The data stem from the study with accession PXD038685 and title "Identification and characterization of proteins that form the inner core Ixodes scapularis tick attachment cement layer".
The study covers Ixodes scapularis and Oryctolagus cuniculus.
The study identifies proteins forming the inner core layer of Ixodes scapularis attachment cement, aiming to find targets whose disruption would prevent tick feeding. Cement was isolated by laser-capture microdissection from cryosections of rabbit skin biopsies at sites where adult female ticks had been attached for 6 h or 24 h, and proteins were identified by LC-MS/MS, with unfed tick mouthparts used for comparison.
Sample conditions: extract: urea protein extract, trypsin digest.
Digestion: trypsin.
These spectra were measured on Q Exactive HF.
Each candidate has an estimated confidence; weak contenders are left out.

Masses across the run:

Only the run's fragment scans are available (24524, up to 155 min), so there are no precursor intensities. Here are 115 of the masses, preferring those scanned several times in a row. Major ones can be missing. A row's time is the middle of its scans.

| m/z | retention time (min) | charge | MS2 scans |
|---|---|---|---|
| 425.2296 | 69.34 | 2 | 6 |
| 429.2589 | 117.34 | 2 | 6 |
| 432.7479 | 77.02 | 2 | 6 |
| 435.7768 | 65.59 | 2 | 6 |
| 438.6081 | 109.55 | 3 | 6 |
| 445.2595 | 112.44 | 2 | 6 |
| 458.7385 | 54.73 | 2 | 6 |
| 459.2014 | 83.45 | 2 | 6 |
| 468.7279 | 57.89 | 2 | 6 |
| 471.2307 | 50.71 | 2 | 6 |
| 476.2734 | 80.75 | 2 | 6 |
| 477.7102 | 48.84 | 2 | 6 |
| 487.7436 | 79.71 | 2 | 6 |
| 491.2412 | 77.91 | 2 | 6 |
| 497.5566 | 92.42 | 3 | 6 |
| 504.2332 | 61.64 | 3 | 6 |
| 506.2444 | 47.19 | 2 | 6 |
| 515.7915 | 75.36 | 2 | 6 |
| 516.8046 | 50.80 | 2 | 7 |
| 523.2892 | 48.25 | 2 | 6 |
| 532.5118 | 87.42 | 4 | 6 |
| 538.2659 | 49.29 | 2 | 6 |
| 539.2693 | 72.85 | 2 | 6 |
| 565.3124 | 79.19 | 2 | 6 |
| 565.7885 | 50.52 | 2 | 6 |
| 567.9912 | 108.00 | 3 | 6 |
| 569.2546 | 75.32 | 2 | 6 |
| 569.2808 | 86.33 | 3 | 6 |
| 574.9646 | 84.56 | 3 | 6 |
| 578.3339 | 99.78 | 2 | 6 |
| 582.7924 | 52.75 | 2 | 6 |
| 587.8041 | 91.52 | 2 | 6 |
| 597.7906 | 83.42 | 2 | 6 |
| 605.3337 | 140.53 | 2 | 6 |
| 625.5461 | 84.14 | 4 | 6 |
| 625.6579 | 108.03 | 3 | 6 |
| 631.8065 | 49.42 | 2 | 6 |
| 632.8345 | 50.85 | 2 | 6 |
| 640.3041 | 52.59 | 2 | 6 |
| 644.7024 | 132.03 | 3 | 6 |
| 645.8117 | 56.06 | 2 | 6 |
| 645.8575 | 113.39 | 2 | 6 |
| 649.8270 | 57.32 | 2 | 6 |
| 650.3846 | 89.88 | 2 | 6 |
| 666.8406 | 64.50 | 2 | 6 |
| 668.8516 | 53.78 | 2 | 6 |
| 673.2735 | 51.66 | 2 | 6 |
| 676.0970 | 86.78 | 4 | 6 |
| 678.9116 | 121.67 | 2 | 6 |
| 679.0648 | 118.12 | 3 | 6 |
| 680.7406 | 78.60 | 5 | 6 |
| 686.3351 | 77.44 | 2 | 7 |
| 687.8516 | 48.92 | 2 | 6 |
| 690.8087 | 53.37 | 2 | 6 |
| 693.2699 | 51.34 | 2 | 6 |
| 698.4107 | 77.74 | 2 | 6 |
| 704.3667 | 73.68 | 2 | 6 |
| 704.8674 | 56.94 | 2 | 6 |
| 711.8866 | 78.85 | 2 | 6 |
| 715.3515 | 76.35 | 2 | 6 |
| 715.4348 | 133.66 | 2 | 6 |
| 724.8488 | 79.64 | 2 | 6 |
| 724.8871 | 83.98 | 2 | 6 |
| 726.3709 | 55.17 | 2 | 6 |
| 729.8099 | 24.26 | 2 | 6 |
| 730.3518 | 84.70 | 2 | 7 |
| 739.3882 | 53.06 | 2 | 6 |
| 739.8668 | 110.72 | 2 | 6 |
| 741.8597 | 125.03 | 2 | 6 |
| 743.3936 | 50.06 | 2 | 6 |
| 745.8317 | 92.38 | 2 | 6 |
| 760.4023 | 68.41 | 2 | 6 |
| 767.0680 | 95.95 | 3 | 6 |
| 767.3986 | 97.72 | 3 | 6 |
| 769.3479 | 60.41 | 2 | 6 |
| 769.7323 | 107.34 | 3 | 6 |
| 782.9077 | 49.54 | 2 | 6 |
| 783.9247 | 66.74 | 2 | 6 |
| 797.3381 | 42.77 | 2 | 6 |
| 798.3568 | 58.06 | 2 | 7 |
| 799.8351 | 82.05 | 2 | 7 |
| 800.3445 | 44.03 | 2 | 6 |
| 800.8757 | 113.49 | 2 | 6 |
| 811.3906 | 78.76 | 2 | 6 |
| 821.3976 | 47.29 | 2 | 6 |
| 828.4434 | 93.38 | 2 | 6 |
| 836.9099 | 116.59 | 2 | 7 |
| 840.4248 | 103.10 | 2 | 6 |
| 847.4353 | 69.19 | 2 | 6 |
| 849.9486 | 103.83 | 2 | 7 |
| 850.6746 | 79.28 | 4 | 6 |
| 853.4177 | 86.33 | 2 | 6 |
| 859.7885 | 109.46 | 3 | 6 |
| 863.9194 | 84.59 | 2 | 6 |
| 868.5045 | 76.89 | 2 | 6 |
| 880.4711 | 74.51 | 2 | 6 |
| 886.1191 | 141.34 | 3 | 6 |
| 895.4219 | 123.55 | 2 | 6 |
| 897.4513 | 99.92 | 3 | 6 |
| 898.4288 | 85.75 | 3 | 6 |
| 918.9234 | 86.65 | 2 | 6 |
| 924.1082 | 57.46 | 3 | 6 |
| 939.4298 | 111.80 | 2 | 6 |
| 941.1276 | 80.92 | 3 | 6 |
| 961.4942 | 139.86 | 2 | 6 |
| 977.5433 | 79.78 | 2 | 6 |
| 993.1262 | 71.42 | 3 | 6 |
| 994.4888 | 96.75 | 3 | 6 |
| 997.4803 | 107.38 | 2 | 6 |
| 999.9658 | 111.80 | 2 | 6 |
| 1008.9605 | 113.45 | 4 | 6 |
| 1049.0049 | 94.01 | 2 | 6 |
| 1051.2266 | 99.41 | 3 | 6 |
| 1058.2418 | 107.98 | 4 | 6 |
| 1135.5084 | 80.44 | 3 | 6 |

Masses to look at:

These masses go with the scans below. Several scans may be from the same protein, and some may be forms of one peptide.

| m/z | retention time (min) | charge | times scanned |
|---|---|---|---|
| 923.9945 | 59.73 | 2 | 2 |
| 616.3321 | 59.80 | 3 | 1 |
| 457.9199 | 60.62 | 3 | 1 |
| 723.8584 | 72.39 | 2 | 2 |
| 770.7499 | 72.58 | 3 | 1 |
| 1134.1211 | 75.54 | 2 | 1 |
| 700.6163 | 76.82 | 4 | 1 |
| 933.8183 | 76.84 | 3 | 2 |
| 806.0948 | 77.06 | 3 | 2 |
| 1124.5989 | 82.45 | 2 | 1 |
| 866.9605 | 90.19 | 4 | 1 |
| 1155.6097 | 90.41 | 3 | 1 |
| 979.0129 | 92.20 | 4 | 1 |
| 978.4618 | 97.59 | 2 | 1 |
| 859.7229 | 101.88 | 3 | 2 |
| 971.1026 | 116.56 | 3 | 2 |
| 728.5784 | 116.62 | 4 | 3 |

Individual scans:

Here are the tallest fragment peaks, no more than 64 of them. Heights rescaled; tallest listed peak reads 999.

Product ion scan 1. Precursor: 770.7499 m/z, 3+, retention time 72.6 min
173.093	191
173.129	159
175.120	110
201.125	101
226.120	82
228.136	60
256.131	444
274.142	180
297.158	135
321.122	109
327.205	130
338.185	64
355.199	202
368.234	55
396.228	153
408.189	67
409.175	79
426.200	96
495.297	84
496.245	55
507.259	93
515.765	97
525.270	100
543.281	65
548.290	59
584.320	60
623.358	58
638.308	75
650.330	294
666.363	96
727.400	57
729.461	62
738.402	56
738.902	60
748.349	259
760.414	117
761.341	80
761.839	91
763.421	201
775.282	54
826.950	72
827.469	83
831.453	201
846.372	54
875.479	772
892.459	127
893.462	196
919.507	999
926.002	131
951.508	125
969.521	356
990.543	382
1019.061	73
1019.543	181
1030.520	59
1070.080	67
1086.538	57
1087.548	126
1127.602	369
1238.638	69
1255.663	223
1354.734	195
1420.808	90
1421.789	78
Explained peaks: 173.093 b2 | 173.129 int(TV-CO) | 175.120 y1 | 201.125 int(TV) | 226.120 int(PGA) | 228.136 int(VQ) | 256.131 b3-H2O | 274.142 b3 | 297.158 int(PGAA) | 327.205 int(VVQ) | 338.185 y2 | 355.199 b4-H2O | 396.228 int(PGAAV) | 495.297 int(PGAAVV) | 543.281 b6-H2O | 666.363 y6 | 727.400 y14 2+ | 826.950 y17 2+ | 875.479 y18 2+ | 919.507 y9 | 926.002 y19 2+ | 969.521 y20 2+ | 990.543 y10 | 1019.061 y21 2+ | 1127.602 y11 | 1238.638 y12-NH3 | 1255.663 y12 | 1354.734 y13
Interpretation: TATVSTPGAAVVQHAPGVAVTGYR (0.99)

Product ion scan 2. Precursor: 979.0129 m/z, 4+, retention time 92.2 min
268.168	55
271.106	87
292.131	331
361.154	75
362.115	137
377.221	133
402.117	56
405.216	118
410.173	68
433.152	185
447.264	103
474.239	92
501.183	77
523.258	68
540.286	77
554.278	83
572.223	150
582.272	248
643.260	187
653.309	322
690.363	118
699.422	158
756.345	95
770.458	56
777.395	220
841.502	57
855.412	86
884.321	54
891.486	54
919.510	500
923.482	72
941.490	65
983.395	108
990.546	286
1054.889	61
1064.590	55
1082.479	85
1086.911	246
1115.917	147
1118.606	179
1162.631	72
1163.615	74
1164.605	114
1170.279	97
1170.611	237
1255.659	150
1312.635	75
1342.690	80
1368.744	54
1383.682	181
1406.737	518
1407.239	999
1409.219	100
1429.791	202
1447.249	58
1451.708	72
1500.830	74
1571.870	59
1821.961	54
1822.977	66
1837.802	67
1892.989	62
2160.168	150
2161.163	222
Explained peaks: 268.168 int(PGL) | 292.131 b3 | 377.221 a4 | 405.216 b4 | 690.363 b21 3+ | 919.510 y9 | 990.546 y10 | 1064.590 y21 2+ | 1086.911 y33 3+ | 1115.917 y34 3+ | 1118.606 y11 | 1170.279 y35 3+ | 1170.611 y35 3+ iso1 | 1255.659 y12 | 1342.690 y27 2+ | 1368.744 y13
Interpretation: YGALYSPGLVAHGAYGAHGILGQGAYLHQAPGVAISGYR (0.90)

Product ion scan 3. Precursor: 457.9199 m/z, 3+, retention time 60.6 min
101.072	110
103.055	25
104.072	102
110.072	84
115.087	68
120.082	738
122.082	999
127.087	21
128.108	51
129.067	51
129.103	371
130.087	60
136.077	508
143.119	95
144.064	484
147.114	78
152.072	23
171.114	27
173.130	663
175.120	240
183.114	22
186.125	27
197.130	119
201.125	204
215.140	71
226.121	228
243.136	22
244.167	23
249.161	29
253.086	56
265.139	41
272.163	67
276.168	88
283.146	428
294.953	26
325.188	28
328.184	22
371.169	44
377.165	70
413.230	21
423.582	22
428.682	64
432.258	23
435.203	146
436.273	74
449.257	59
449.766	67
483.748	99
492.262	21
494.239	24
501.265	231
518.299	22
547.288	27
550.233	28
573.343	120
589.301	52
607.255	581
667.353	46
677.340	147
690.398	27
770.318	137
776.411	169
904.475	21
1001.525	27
Explained peaks: 101.072 immonium Q | 110.072 immonium H | 136.077 immonium Y | 173.130 a2 | 175.120 y1 | 183.114 b2-H2O | 201.125 b2 | 244.167 a3 | 272.163 b3 | 276.168 y2 | 325.188 int(VPQ) | 413.230 y3 | 492.262 y8-H2O 2+ | 501.265 y8 2+ | 589.301 int(PQVTY) | 677.340 y5 | 776.411 y6 | 904.475 y7 | 1001.525 y8
Interpretation: TVAVPQVTYHTR (0.99)

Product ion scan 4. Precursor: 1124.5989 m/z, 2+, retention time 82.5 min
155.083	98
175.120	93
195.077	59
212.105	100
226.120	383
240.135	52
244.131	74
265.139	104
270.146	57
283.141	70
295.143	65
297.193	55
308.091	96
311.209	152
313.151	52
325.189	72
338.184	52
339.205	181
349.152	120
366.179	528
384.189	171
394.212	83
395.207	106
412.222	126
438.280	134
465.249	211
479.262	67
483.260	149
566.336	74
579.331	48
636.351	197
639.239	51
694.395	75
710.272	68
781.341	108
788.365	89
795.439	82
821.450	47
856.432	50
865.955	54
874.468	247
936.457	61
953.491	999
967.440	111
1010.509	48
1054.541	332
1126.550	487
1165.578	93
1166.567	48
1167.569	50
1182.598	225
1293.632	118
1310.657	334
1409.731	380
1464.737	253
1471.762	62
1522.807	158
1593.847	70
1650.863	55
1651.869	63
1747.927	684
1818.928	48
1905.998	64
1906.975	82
Explained peaks: 155.083 int(PG) | 175.120 y1 | 226.120 b3-H2O | 244.131 b3 | 313.151 int(SAPG) | 325.189 b4-H2O | 338.184 y2 | 339.205 int(PGAI) | 384.189 int(QTPG) | 395.207 y3 | 412.222 b5-H2O | 483.260 b6-H2O | 566.336 int(PGAIVQ) | 579.331 y5 | 636.351 y6 | 821.450 b10-H2O | 856.432 y8 | 865.955 y17-NH3 2+ | 874.468 y17 2+ | 936.457 y9-NH3 | 953.491 y9 | 1054.541 y10 | 1165.578 y11-NH3 | 1182.598 y11 | 1293.632 y12-NH3 | 1310.657 y12 | 1409.731 y13 | 1522.807 y14 | 1593.847 y15 | 1650.863 y16 | 1651.869 b18-H2O | 1747.927 y17 | 1905.998 y19
Interpretation: AATVSAPGAIVQQTPGYGIAGYR (0.99)

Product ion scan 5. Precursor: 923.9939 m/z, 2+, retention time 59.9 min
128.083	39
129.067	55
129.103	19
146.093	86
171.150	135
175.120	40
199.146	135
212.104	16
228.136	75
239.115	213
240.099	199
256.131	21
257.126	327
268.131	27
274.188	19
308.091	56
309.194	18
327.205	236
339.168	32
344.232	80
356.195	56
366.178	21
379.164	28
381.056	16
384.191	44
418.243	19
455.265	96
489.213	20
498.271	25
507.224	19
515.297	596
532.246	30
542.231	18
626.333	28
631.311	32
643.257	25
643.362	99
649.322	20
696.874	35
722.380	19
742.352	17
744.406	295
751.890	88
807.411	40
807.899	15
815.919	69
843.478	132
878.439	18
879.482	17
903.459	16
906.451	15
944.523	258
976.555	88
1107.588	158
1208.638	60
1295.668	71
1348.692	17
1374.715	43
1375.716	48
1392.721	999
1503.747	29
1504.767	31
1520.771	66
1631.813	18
Explained peaks: 171.150 a2 | 175.120 y1 | 199.146 b2 | 228.136 int(VQ) | 257.126 int(QQ) | 274.188 y2 | 309.194 b3-H2O | 327.205 b3 | 356.195 int(VQQ) | 384.191 int(TQPG) | 418.243 y4 | 455.265 b4 | 498.271 y5-NH3 | 515.297 y5 | 626.333 y6-NH3 | 643.362 y6 | 649.322 int(PSTYTV) | 744.406 y7 | 751.890 y14-H2O 2+ | 815.919 y15-H2O 2+ | 843.478 y8 | 903.459 b8 | 944.523 y9 | 1107.588 y10 | 1208.638 y11 | 1295.668 y12 | 1374.715 y13-H2O | 1375.716 y13-H2O iso1 | 1392.721 y13 | 1503.747 y14-NH3 | 1520.771 y14 | 1631.813 y15-NH3
Interpretation: VVQQPSTYTVTQPGSVR (0.99)

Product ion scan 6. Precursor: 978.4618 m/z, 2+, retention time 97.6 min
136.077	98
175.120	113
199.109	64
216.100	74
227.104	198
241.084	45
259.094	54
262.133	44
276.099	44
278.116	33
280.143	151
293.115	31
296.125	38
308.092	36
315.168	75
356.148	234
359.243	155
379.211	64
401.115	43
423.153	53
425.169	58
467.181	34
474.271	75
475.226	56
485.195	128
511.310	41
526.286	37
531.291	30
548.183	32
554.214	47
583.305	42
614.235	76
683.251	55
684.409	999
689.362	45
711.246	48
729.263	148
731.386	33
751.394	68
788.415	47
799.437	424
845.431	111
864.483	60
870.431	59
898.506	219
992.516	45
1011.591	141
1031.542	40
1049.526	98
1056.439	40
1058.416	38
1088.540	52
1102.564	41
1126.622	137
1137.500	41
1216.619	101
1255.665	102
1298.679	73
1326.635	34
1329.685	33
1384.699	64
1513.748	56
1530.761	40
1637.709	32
Explained peaks: 175.120 y1 | 199.109 int(PE-CO) | 227.104 int(PE) | 241.084 int(EE-H2O) | 259.094 int(EE) | 296.125 b3-H2O | 356.148 int(PEE) | 359.243 y3 | 425.169 b4-H2O | 474.271 y4 | 485.195 int(PEEE) | 554.214 b5-H2O | 614.235 int(PEEEE) | 683.251 b6-H2O | 684.409 y6 | 729.263 int(PEEEED) | 799.437 y7 | 870.431 y15 2+ | 898.506 y8 | 1011.591 y9 | 1058.416 b9 | 1126.622 y10 | 1255.665 y11 | 1384.699 y12 | 1513.748 y13
Interpretation: ESPEEEEDLVDPIDALR (0.99)

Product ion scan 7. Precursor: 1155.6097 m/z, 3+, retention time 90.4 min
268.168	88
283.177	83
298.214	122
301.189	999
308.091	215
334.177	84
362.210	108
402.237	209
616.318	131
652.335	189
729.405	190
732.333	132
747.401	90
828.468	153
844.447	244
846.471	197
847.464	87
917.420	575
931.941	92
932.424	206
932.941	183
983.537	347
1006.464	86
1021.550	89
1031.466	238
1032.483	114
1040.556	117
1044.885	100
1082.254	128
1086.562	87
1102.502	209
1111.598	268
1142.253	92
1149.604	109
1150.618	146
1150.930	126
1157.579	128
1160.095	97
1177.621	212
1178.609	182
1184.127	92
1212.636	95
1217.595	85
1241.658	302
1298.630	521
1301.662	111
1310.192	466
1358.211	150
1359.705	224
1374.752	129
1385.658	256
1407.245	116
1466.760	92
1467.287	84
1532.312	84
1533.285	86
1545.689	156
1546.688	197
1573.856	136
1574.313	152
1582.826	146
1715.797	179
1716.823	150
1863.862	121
Explained peaks: 283.177 y3-H2O | 301.189 y3 | 334.177 b3 | 402.237 y4 | 616.318 b7-H2O | 652.335 y6 | 729.405 b8-H2O | 747.401 b8 | 828.468 b9-H2O | 846.471 b9 | 983.537 b10 | 1040.556 b11 | 1082.254 y34 3+ | 1111.598 b12 | 1149.604 parent-H2O 3+ | 1177.621 y24 2+ | 1212.636 y12 | 1241.658 y26 2+ | 1301.662 y27-NH3 2+ | 1310.192 y27 2+ | 1359.705 y28 2+ | 1407.245 b30 2+ | 1466.760 y30 2+ | 1532.312 b32 2+ | 1574.313 b33-NH3 2+ | 1582.826 b33 2+
Interpretation: YGLAGATLVHGAPSVSVRPGAAYGLGYGAVSYTPGK (0.90)

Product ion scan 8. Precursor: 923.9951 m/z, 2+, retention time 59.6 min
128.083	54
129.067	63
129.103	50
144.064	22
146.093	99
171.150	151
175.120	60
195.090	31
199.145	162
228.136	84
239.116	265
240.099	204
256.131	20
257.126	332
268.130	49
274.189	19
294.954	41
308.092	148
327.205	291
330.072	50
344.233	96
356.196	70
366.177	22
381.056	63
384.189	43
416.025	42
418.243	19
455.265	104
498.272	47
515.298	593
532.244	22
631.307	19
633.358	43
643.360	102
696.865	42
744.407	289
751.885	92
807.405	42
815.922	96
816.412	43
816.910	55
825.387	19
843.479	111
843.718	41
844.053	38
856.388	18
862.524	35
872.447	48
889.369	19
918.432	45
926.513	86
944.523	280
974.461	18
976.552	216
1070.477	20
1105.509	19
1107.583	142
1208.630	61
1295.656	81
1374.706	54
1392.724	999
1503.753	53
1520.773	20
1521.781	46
The same precursor as scan 5 and at about the same time. Shared peaks include scan 5's y7, y8, y9, y10, y11, y12, y13 and y14.
Explained peaks: 171.150 a2 | 175.120 y1 | 199.145 b2 | 228.136 int(VQ) | 257.126 int(QQ) | 274.189 y2 | 327.205 b3 | 356.196 int(VQQ) | 384.189 int(TQPG) | 418.243 y4 | 455.265 b4 | 498.272 y5-NH3 | 515.298 y5 | 643.360 y6 | 696.865 y13 2+ | 744.407 y7 | 751.885 y14-H2O 2+ | 815.922 y15-H2O 2+ | 816.412 y15-NH3 2+ | 816.910 y15-NH3 2+ iso1 | 843.479 y8 | 926.513 y9-H2O | 944.523 y9 | 1107.583 y10 | 1208.630 y11 | 1295.656 y12 | 1374.706 y13-H2O | 1392.724 y13 | 1503.753 y14-NH3 | 1520.773 y14
Interpretation: VVQQPSTYTVTQPGSVR (0.99)

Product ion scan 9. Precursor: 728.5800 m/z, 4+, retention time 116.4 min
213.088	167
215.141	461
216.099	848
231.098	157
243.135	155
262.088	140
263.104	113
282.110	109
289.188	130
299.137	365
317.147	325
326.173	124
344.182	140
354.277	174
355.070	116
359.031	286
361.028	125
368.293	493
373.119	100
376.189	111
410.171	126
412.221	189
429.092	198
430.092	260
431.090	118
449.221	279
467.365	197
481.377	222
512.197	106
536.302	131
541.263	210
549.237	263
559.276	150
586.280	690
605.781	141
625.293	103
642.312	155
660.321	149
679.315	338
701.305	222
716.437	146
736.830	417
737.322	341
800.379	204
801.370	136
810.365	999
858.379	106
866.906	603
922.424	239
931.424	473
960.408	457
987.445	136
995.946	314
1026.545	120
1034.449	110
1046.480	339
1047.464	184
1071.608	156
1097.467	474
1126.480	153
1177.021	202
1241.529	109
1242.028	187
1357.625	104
Explained peaks: 213.088 int(ET-H2O) | 215.141 int(TL) | 216.099 b2 | 231.098 int(ET) | 243.135 int(LE) | 262.088 int(TC(+57.02)) | 263.104 int(FD) | 289.188 y3 | 299.137 b3-H2O | 317.147 b3 | 326.173 int(TLE-H2O) | 344.182 int(TLE) | 376.189 int(LFD) | 410.171 int(FDF) | 412.221 b4-H2O | 449.221 y4 | 512.197 int(HC(+57.02)VD) | 541.263 b5-H2O | 549.237 y9 2+ | 559.276 b5 | 586.280 y5 | 605.781 y10 2+ | 642.312 b6-H2O | 660.321 b6 | 679.315 y11 2+ | 701.305 y6 | 736.830 y12 2+ | 800.379 y7 | 810.365 y13 2+ | 866.906 y14 2+ | 922.424 y15-H2O 2+ | 931.424 y15 2+ | 960.408 y8 | 987.445 y16-NH3 2+ | 995.946 y16 2+ | 1046.480 y17 2+ | 1047.464 b17-H2O 2+ | 1097.467 y9 | 1126.480 y18 2+ | 1177.021 y19 2+ | 1241.529 y20 2+ | 1242.028 y20 2+ iso1 | 1357.625 y11
Interpretation: SQTLETC(+57.02)TEELFDFLHC(+57.02)VDHC(+57.02)AAK (0.99)

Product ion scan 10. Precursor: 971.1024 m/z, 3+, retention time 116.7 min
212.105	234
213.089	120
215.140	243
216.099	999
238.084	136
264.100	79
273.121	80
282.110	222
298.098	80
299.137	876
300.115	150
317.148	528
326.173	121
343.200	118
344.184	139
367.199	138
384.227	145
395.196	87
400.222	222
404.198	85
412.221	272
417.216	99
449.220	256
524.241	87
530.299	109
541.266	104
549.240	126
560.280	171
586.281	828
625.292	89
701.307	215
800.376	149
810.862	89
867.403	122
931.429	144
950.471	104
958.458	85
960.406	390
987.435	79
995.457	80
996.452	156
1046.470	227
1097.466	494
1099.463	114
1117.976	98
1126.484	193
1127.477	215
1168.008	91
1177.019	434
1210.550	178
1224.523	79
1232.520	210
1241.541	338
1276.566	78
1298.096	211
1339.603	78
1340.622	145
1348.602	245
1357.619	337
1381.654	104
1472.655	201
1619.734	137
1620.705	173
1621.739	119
The same neutral mass as scan 9, in a different charge state and at about the same time. The peaks in common include scan 9's y9, y9 2+, y11, y15 2+, y17 2+, y18 2+, y19 2+ and y20 2+.
Explained peaks: 215.140 int(TL) | 216.099 b2 | 298.098 int(HC(+57.02)) | 299.137 b3-H2O | 300.115 b3-NH3 | 317.148 b3 | 326.173 int(TLE-H2O) | 343.200 int(QTL) | 344.184 int(TLE) | 412.221 b4-H2O | 449.220 y4 | 541.266 b5-H2O | 549.240 y9 2+ | 586.281 y5 | 701.307 y6 | 800.376 y7 | 931.429 y15 2+ | 960.406 y8 | 987.435 y16-NH3 2+ | 1046.470 y17 2+ | 1097.466 y9 | 1117.976 y18-NH3 2+ | 1126.484 y18 2+ | 1168.008 y19-H2O 2+ | 1177.019 y19 2+ | 1210.550 y10 | 1232.520 y20-H2O 2+ | 1241.541 y20 2+ | 1298.096 y21 2+ | 1339.603 y11-H2O | 1348.602 y22 2+ | 1357.619 y11 | 1472.655 y12 | 1619.734 y13
Interpretation: SQTLETC(+57.02)TEELFDFLHC(+57.02)VDHC(+57.02)AAK (0.99)

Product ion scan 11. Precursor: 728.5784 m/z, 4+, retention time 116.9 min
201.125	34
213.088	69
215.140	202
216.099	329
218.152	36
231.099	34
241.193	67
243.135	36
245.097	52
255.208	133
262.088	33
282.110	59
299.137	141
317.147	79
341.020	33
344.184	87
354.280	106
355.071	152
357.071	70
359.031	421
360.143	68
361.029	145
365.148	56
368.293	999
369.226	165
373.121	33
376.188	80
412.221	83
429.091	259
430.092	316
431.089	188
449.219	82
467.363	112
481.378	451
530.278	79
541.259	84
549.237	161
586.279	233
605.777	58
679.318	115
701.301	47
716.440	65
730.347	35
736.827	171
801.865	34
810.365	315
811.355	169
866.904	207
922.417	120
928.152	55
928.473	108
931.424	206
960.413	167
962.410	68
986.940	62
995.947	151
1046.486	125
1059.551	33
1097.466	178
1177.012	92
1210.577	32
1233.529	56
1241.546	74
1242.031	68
The same neutral mass as scan 10, at another charge and at about the same time. The peaks in common include that scan's y4, y5, y6, y8, y9, y9 2+, y15 2+ and y19 2+.
Explained peaks: 201.125 y2-NH3 | 216.099 b2 | 218.152 y2 | 299.137 b3-H2O | 317.147 b3 | 344.184 int(TLE) | 360.143 int(TEE) | 376.188 int(LFD) | 412.221 b4-H2O | 449.219 y4 | 541.259 b5-H2O | 549.237 y9 2+ | 586.279 y5 | 605.777 y10 2+ | 679.318 y11 2+ | 701.301 y6 | 736.827 y12 2+ | 810.365 y13 2+ | 866.904 y14 2+ | 922.417 y15-H2O 2+ | 931.424 y15 2+ | 960.413 y8 | 986.940 y16-H2O 2+ | 995.947 y16 2+ | 1097.466 y9 | 1177.012 y19 2+
Interpretation: SQTLETC(+57.02)TEELFDFLHC(+57.02)VDHC(+57.02)AAK (0.99)

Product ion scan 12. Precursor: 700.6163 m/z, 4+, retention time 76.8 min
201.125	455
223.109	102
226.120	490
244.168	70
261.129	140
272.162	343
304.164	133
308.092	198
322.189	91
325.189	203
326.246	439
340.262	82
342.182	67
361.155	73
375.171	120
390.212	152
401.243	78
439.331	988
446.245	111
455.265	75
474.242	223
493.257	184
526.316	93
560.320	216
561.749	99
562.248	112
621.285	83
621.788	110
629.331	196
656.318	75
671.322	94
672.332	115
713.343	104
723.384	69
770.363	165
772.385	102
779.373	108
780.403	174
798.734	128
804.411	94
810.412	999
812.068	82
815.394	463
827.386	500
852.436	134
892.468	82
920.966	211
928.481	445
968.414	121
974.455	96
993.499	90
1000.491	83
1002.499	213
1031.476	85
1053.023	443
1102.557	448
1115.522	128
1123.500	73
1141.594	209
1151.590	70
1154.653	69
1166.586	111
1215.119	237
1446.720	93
Against scan 3, the neutral mass is about 1427.70 Da heavier. Recurring here: that scan's b2 and b3. Moved by the same mass, divided by the ion's charge: that scan's y8 2+ to 1215.119 (y22 2+ here).
Explained peaks: 201.125 b2 | 244.168 a3 | 272.162 b3 | 325.189 int(VPQ) | 390.212 y4 | 560.320 y6 | 723.384 y7 | 780.403 y8 | 810.412 y22 3+ | 852.436 y16 2+ | 920.966 y17 2+ | 993.499 y18-H2O 2+ | 1000.491 y10 | 1002.499 y18 2+ | 1053.023 y19 2+ | 1102.557 y20 2+ | 1166.586 y21 2+ | 1215.119 y22 2+ | 1446.720 y14
Interpretation: TVAVPQVTYHTRPVSYGYGYGIGGTR (0.99)
Looks chimeric with: GGFGFHHGGGGPGFGGGYGGGFR (3+, m/z 699.32): 322.189 y2 | 493.257 y5 | 656.318 y6 | 713.343 y7 | 770.363 y8 | 827.386 y9 | 968.414 b11 | 974.455 y10 | 1031.476 y11

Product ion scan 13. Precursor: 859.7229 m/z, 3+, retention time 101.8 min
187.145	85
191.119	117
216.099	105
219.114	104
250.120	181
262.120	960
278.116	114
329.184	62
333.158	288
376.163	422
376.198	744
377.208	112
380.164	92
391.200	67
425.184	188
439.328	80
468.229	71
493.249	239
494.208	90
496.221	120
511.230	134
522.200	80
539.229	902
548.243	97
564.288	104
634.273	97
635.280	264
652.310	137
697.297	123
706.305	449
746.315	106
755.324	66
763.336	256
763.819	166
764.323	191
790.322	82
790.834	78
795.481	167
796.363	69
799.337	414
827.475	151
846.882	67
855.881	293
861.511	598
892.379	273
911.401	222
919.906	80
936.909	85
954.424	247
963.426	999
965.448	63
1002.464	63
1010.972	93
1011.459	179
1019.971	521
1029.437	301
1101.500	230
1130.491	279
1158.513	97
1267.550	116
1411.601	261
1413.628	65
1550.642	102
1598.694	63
Explained peaks: no assignments
Interpretation: unidentified

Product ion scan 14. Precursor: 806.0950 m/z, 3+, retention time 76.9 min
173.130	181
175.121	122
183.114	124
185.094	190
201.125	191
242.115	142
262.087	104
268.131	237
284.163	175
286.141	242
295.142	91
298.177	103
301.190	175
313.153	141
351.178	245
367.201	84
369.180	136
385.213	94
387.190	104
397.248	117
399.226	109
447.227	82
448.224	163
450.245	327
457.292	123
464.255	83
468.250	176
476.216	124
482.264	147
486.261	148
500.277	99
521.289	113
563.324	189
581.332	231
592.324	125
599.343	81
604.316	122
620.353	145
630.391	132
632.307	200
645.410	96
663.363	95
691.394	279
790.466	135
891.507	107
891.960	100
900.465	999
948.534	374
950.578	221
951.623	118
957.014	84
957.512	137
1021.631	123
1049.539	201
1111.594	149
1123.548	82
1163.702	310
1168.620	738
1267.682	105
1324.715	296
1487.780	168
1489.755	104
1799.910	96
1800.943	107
Explained peaks: 173.130 a2 | 183.114 b2-H2O | 201.125 b2 | 242.115 int(PGS) | 284.163 b3-H2O | 301.190 y3 | 313.153 int(PGSA) | 385.213 b4-H2O | 457.292 y4 | 476.216 int(PGSAY) | 486.261 b5-H2O | 599.343 b6-H2O | 620.353 y5 | 691.394 y6 | 790.466 y7 | 891.507 y8 | 891.960 y18-NH3 2+ | 900.465 y18 2+ | 948.534 y9 | 957.014 y19 2+ | 957.512 y19 2+ iso1 | 1049.539 b21-H2O 2+ | 1111.594 y10 | 1168.620 y11 | 1267.682 y12 | 1324.715 y13 | 1487.780 y14 | 1799.910 y18
Interpretation: VTTTTIPGSAYGVGYGTVAYRPGK (0.99)

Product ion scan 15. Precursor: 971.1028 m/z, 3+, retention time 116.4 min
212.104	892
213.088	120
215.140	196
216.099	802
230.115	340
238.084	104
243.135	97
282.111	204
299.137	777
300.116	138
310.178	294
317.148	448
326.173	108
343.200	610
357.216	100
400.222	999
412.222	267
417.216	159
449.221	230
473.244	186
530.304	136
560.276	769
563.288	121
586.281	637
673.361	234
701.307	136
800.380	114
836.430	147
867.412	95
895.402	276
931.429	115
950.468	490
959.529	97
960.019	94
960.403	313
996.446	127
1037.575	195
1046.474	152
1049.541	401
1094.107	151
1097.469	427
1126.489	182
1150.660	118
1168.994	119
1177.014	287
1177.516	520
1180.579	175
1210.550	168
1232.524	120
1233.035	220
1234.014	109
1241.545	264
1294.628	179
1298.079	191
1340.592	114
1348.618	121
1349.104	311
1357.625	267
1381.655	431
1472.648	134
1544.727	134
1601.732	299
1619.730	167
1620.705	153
The same precursor as scan 10 and at about the same time. The peaks in common include that scan's y12, y13, y15 2+, y17 2+, y18 2+, y19 2+, y20 2+ and y21 2+.
Explained peaks: 216.099 b2 | 299.137 b3-H2O | 317.148 b3 | 343.200 int(QTL) | 412.222 b4-H2O | 449.221 y4 | 586.281 y5 | 701.307 y6 | 800.380 y7 | 931.429 y15 2+ | 960.403 y8 | 1046.474 y17 2+ | 1097.469 y9 | 1126.489 y18 2+ | 1177.014 y19 2+ | 1177.516 y19 2+ iso1 | 1210.550 y10 | 1232.524 y20-H2O 2+ | 1233.035 y20-H2O 2+ iso1 | 1241.545 y20 2+ | 1298.079 y21 2+ | 1340.592 y11-NH3 | 1357.625 y11 | 1472.648 y12 | 1619.730 y13
Interpretation: SQTLETC(+57.02)TEELFDFLHC(+57.02)VDHC(+57.02)AAK (0.99)

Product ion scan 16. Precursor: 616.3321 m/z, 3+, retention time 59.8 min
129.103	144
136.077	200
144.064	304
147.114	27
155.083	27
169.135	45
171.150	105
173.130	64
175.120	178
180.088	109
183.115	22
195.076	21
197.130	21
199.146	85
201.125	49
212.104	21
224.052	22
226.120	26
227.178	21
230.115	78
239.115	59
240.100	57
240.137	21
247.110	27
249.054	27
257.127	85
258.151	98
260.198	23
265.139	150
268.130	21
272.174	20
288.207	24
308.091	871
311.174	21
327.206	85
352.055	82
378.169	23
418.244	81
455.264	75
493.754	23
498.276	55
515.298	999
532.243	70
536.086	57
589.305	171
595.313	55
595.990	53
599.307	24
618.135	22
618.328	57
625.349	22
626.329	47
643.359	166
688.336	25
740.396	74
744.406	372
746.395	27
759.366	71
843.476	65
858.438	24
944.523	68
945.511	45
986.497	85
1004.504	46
The same neutral mass as scan 8, at another charge and at about the same time. Recurring here: that scan's b4, y1, y4, y5, y6, y7, y8 and y9.
Explained peaks: 136.077 immonium Y | 155.083 int(PG) | 171.150 a2 | 173.130 int(TV-CO) | 175.120 y1 | 183.115 int(TV-H2O) | 199.146 b2 | 201.125 int(TV) | 212.104 int(TQ-H2O) | 226.120 int(QP) | 230.115 int(TQ) | 257.127 int(QQ) | 258.151 y5 2+ | 327.206 b3 | 418.244 y4 | 455.264 b4 | 498.276 y5-NH3 | 515.298 y5 | 625.349 y6-H2O | 626.329 y6-NH3 | 643.359 y6 | 740.396 b7 | 744.406 y7 | 843.476 y8 | 944.523 y9 | 986.497 b9-H2O | 1004.504 b9
Interpretation: VVQQPSTYTVTQPGSVR (0.99)

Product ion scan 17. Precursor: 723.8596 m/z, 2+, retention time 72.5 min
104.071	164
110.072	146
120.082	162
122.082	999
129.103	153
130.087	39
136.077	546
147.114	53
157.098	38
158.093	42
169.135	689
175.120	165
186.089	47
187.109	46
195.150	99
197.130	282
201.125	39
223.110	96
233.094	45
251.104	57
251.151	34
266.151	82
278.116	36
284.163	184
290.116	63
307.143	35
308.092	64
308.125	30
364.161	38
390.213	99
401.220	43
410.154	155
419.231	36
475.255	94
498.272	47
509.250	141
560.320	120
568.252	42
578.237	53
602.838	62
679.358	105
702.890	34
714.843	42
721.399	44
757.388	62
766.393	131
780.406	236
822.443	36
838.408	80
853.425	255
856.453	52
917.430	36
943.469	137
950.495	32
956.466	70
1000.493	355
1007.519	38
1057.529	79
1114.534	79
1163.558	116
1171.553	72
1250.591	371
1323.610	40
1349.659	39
Relative to scan 12, this peptide measures about 1352.73 Da lighter. Shared peaks include scan 12's y4, y6, y8 and y10.
Explained peaks: 136.077 immonium Y | 158.093 y1-NH3 | 169.135 a2 | 175.120 y1 | 187.109 int(VS) | 197.130 b2 | 223.110 int(SY-CO) | 233.094 int(SY-H2O) | 251.104 int(SY) | 266.151 b3-H2O | 278.116 int(GYG) | 284.163 b3 | 290.116 int(SYG-H2O) | 308.125 int(SYG) | 390.213 y4 | 560.320 y6 | 780.406 y8 | 943.469 y9 | 1000.493 y10 | 1114.534 b11 | 1163.558 y11 | 1171.553 b12 | 1250.591 y12 | 1349.659 y13
Interpretation: PVSYGYGYGIGGTR (0.99)

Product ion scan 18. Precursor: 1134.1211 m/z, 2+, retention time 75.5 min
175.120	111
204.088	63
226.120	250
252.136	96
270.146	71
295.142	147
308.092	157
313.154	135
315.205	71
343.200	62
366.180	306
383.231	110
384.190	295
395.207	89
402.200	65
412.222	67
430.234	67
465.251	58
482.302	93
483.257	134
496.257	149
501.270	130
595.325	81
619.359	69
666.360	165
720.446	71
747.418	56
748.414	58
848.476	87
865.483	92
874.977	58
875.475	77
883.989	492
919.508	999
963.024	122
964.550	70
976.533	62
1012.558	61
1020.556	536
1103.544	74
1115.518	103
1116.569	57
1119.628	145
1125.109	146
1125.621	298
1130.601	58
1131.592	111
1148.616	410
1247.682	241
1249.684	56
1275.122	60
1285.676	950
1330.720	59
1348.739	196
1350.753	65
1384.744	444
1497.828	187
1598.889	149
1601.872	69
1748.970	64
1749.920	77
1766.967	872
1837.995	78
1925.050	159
Explained peaks: 175.120 y1 | 226.120 b3-H2O | 252.136 int(PAT-H2O) | 270.146 int(PAT) | 315.205 a4 | 343.200 b4 | 383.231 int(PATL) | 384.190 int(QTPG) | 395.207 y3 | 412.222 b5-H2O | 430.234 b5 | 482.302 int(PATLV) | 483.257 b6-H2O | 496.257 y4 | 501.270 b6 | 595.325 y5 | 619.359 int(PATLVH) | 666.360 y6 | 747.418 y7-H2O | 865.483 b10-H2O | 874.977 y17-H2O 2+ | 875.475 y17-NH3 2+ | 883.989 y17 2+ | 919.508 y9 | 963.024 y19 2+ | 964.550 b11-H2O | 1012.558 y20 2+ | 1020.556 y10 | 1119.628 b12 | 1125.109 parent-H2O 2+ | 1130.601 y11-H2O | 1131.592 y11-NH3 | 1148.616 y11 | 1247.682 b13 | 1285.676 y12 | 1330.720 b14-H2O | 1348.739 b14 | 1384.744 y13 | 1497.828 y14 | 1598.889 y15 | 1601.872 b17 | 1748.970 y17-H2O | 1766.967 y17 | 1837.995 y18 | 1925.050 y19
Interpretation: ATAVSAPATLVHQTPGVAVTGYR (0.99)

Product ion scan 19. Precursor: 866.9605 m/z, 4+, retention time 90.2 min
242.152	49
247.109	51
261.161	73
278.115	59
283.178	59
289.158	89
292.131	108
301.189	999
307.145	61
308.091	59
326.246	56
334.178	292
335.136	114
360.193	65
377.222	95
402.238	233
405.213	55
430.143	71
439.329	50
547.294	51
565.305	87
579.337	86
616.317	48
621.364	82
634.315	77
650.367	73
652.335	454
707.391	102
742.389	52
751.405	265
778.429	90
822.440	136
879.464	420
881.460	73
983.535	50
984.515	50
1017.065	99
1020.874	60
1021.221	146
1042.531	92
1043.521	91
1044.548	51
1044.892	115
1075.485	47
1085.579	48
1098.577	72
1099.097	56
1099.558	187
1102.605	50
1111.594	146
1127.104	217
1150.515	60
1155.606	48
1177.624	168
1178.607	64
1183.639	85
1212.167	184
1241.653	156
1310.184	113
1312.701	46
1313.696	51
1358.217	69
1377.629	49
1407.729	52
Same neutral mass as scan 7, at another charge and at about the same time. The peaks in common include that scan's b10, b12, y3, y4, y6, y24 2+, y26 2+ and y27 2+.
Explained peaks: 242.152 int(GLA) | 278.115 int(GYG) | 283.178 y3-H2O | 292.131 int(AYG) | 301.189 y3 | 334.178 b3 | 377.222 a4 | 402.238 y4 | 405.213 b4 | 547.294 y5-H2O | 565.305 y5 | 616.317 b7-H2O | 634.315 b7 | 652.335 y6 | 751.405 y7 | 822.440 y8 | 879.464 y9 | 983.535 b10 | 1017.065 b22 2+ | 1020.874 y32 3+ | 1042.531 y10 | 1044.548 y33 3+ | 1085.579 y22 2+ | 1098.577 b23 2+ | 1099.558 y11 | 1111.594 b12 | 1127.104 b24 2+ | 1155.606 parent 3+ | 1177.624 y24 2+ | 1183.639 b25 2+ | 1212.167 b26 2+ | 1241.653 y26 2+ | 1310.184 y27 2+ | 1313.696 b28-NH3 2+ | 1407.729 y29-NH3 2+
Interpretation: YGLAGATLVHGAPSVSVRPGAAYGLGYGAVSYTPGK (0.99)

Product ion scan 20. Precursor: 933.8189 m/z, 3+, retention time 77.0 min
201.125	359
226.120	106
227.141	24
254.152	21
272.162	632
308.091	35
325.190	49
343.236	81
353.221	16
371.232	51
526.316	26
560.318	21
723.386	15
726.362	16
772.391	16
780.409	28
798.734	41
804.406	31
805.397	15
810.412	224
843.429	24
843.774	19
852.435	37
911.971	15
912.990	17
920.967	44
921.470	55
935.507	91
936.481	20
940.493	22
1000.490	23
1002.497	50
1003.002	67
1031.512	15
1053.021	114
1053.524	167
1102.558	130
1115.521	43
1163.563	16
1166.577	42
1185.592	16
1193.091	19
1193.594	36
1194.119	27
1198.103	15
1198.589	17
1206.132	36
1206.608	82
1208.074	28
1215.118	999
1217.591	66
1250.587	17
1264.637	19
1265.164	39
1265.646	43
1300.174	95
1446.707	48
Same neutral mass as scan 12, at another charge and at about the same time. Shared peaks include scan 12's y14, y16 2+, y17 2+, y18 2+, y19 2+, y20 2+, y21 2+ and y22 2+.
Explained peaks: 201.125 b2 | 226.120 int(PQ) | 254.152 b3-H2O | 272.162 b3 | 325.190 int(VPQ) | 343.236 a4 | 353.221 b4-H2O | 371.232 b4 | 560.318 y6 | 723.386 y7 | 726.362 int(PQVTYH) | 780.409 y8 | 843.429 y16-H2O 2+ | 852.435 y16 2+ | 911.971 y17-H2O 2+ | 920.967 y17 2+ | 921.470 y17 2+ iso1 | 1000.490 y10 | 1002.497 y18 2+ | 1003.002 y18 2+ iso1 | 1053.021 y19 2+ | 1053.524 y19 2+ iso1 | 1102.558 y20 2+ | 1163.563 y11 | 1166.577 y21 2+ | 1206.608 y22-NH3 2+ | 1215.118 y22 2+ | 1250.587 y12 | 1264.637 y23 2+ | 1300.174 y24 2+ | 1446.707 y14
Interpretation: TVAVPQVTYHTRPVSYGYGYGIGGTR (0.99)

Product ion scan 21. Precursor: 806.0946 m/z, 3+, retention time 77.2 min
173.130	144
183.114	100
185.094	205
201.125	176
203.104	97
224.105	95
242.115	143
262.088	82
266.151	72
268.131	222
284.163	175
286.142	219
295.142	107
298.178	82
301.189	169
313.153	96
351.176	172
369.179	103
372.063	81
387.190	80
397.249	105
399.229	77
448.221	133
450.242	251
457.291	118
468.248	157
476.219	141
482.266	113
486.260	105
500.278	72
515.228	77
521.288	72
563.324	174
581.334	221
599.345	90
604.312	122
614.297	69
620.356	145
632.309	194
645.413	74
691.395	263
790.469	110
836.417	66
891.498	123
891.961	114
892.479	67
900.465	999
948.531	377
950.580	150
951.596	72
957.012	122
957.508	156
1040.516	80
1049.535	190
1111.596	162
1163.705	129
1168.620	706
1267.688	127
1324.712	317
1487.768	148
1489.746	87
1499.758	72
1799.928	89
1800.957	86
Same precursor as scan 14 and at about the same time. Recurring here: that scan's y10, y11, y12, y13, y14, y18, y18 2+ and y19 2+.
Explained peaks: 173.130 a2 | 183.114 b2-H2O | 185.094 int(TT-H2O) | 201.125 b2 | 203.104 int(TT) | 224.105 int(PGS-H2O) | 242.115 int(PGS) | 284.163 b3-H2O | 301.189 y3 | 313.153 int(PGSA) | 457.291 y4 | 476.219 int(PGSAY) | 486.260 b5-H2O | 599.345 b6-H2O | 620.356 y5 | 691.395 y6 | 790.469 y7 | 900.465 y18 2+ | 948.531 y9 | 957.012 y19 2+ | 957.508 y19 2+ iso1 | 1049.535 b21-H2O 2+ | 1111.596 y10 | 1168.620 y11 | 1267.688 y12 | 1324.712 y13 | 1487.768 y14 | 1799.928 y18
Interpretation: VTTTTIPGSAYGVGYGTVAYRPGK (0.99)

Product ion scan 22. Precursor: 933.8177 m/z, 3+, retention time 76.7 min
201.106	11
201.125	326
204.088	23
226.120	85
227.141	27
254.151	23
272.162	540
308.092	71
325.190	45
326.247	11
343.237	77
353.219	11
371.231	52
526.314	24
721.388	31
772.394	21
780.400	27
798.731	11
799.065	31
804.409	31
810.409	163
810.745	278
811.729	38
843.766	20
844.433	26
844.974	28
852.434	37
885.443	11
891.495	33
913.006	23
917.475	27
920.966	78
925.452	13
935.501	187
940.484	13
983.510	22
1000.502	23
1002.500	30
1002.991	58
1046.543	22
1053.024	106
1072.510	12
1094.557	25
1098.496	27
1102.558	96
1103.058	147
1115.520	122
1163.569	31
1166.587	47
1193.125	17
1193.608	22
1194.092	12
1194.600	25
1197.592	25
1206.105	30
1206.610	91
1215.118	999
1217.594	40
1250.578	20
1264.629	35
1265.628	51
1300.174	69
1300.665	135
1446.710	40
Same precursor as scan 20 and at about the same time. Shared peaks include that scan's y16 2+, y17 2+, y18 2+, y19 2+, y20 2+, y21 2+, y22 2+ and y24 2+.
Explained peaks: 201.125 b2 | 226.120 int(PQ) | 254.151 b3-H2O | 272.162 b3 | 325.190 int(VPQ) | 343.237 a4 | 353.219 b4-H2O | 371.231 b4 | 780.400 y8 | 852.434 y16 2+ | 920.966 y17 2+ | 925.452 y9-H2O | 1000.502 y10 | 1002.500 y18 2+ | 1053.024 y19 2+ | 1102.558 y20 2+ | 1103.058 y20 2+ iso1 | 1163.569 y11 | 1166.587 y21 2+ | 1206.105 y22-H2O 2+ | 1206.610 y22-NH3 2+ | 1215.118 y22 2+ | 1250.578 y12 | 1300.174 y24 2+ | 1300.665 y24 2+ iso1 | 1446.710 y14
Interpretation: TVAVPQVTYHTRPVSYGYGYGIGGTR (0.99)

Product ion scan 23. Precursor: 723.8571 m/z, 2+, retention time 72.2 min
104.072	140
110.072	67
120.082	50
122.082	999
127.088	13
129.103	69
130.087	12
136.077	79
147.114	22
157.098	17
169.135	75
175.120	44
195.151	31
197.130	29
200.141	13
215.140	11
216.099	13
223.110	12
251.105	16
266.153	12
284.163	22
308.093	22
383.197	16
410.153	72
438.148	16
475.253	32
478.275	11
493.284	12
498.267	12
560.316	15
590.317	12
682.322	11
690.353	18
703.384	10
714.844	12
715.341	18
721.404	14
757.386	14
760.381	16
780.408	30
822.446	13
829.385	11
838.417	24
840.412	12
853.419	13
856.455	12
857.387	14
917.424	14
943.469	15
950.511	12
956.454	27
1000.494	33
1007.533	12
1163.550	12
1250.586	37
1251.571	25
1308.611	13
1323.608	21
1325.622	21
The same precursor as scan 17 and at about the same time. The peaks in common include scan 17's b3, y1, y6, y8, y9, y10, y11 and y12.
Explained peaks: 136.077 immonium Y | 169.135 a2 | 175.120 y1 | 197.130 b2 | 266.153 b3-H2O | 284.163 b3 | 560.316 y6 | 714.844 parent-H2O 2+ | 715.341 parent-NH3 2+ | 780.408 y8 | 943.469 y9 | 1000.494 y10 | 1163.550 y11 | 1250.586 y12
Interpretation: PVSYGYGYGIGGTR (0.90)

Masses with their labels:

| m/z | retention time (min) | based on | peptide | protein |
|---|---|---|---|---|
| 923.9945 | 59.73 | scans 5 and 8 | VVQQPSTYTVTQPGSVR | Uncharacterized protein (B7P7W2) |
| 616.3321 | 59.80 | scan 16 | VVQQPSTYTVTQPGSVR | Uncharacterized protein (B7P7W2) |
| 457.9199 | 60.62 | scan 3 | TVAVPQVTYHTR | Uncharacterized protein (B7P7W2) |
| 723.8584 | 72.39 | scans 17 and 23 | PVSYGYGYGIGGTR | Uncharacterized protein (B7P7W2) |
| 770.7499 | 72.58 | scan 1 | TATVSTPGAAVVQHAPGVAVTGYR | Uncharacterized protein (B7P7W2) |
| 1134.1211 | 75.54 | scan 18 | ATAVSAPATLVHQTPGVAVTGYR | Uncharacterized protein (B7P7W2) |
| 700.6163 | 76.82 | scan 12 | TVAVPQVTYHTRPVSYGYGYGIGGTR | Uncharacterized protein (B7P7W2) |
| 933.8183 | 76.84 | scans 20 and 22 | TVAVPQVTYHTRPVSYGYGYGIGGTR | Uncharacterized protein (B7P7W2) |
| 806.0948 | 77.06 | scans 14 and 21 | VTTTTIPGSAYGVGYGTVAYRPGK | Uncharacterized protein (B7P7W2) |
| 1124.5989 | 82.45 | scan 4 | AATVSAPGAIVQQTPGYGIAGYR | Uncharacterized protein (B7P7W2) |
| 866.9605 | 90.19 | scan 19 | YGLAGATLVHGAPSVSVRPGAAYGLGYGAVSYTPGK | Uncharacterized protein (B7P7W2) |
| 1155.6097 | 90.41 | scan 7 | YGLAGATLVHGAPSVSVRPGAAYGLGYGAVSYTPGK | Uncharacterized protein (B7P7W2) |
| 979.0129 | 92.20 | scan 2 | YGALYSPGLVAHGAYGAHGILGQGAYLHQAPGVAISGYR | Uncharacterized protein (B7P7W2) |
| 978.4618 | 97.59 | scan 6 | ESPEEEEDLVDPIDALR | Putative ubiquinol-cytochrome c reductase hinge protein (A0A4D5S1V9) |
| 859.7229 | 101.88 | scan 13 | no label | - |
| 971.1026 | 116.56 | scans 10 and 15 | SQTLETC(+57.02)TEELFDFLHC(+57.02)VDHC(+57.02)AAK | Putative ubiquinol-cytochrome c reductase hinge protein (A0A4D5S1V9) |
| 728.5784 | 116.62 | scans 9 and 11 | SQTLETC(+57.02)TEELFDFLHC(+57.02)VDHC(+57.02)AAK | Putative ubiquinol-cytochrome c reductase hinge protein (A0A4D5S1V9) |

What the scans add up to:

- Scans 1, 2, 3, 4, 5, 7, 8, 12, 14, 16, 17, 18, 19, 20, 21, 22 and 23: 10 peptides of Uncharacterized protein (8025896, B7P7W2). These scans cover residues 31-47, 176-235, 308-396 and 421-466 of its 692 residues.
- Scans 6, 9, 10, 11 and 15: 2 peptides of Putative ubiquinol-cytochrome c reductase hinge protein (A0A4D5S1V9). These scans cover residues 53-69 and 94-117 of its 124 residues.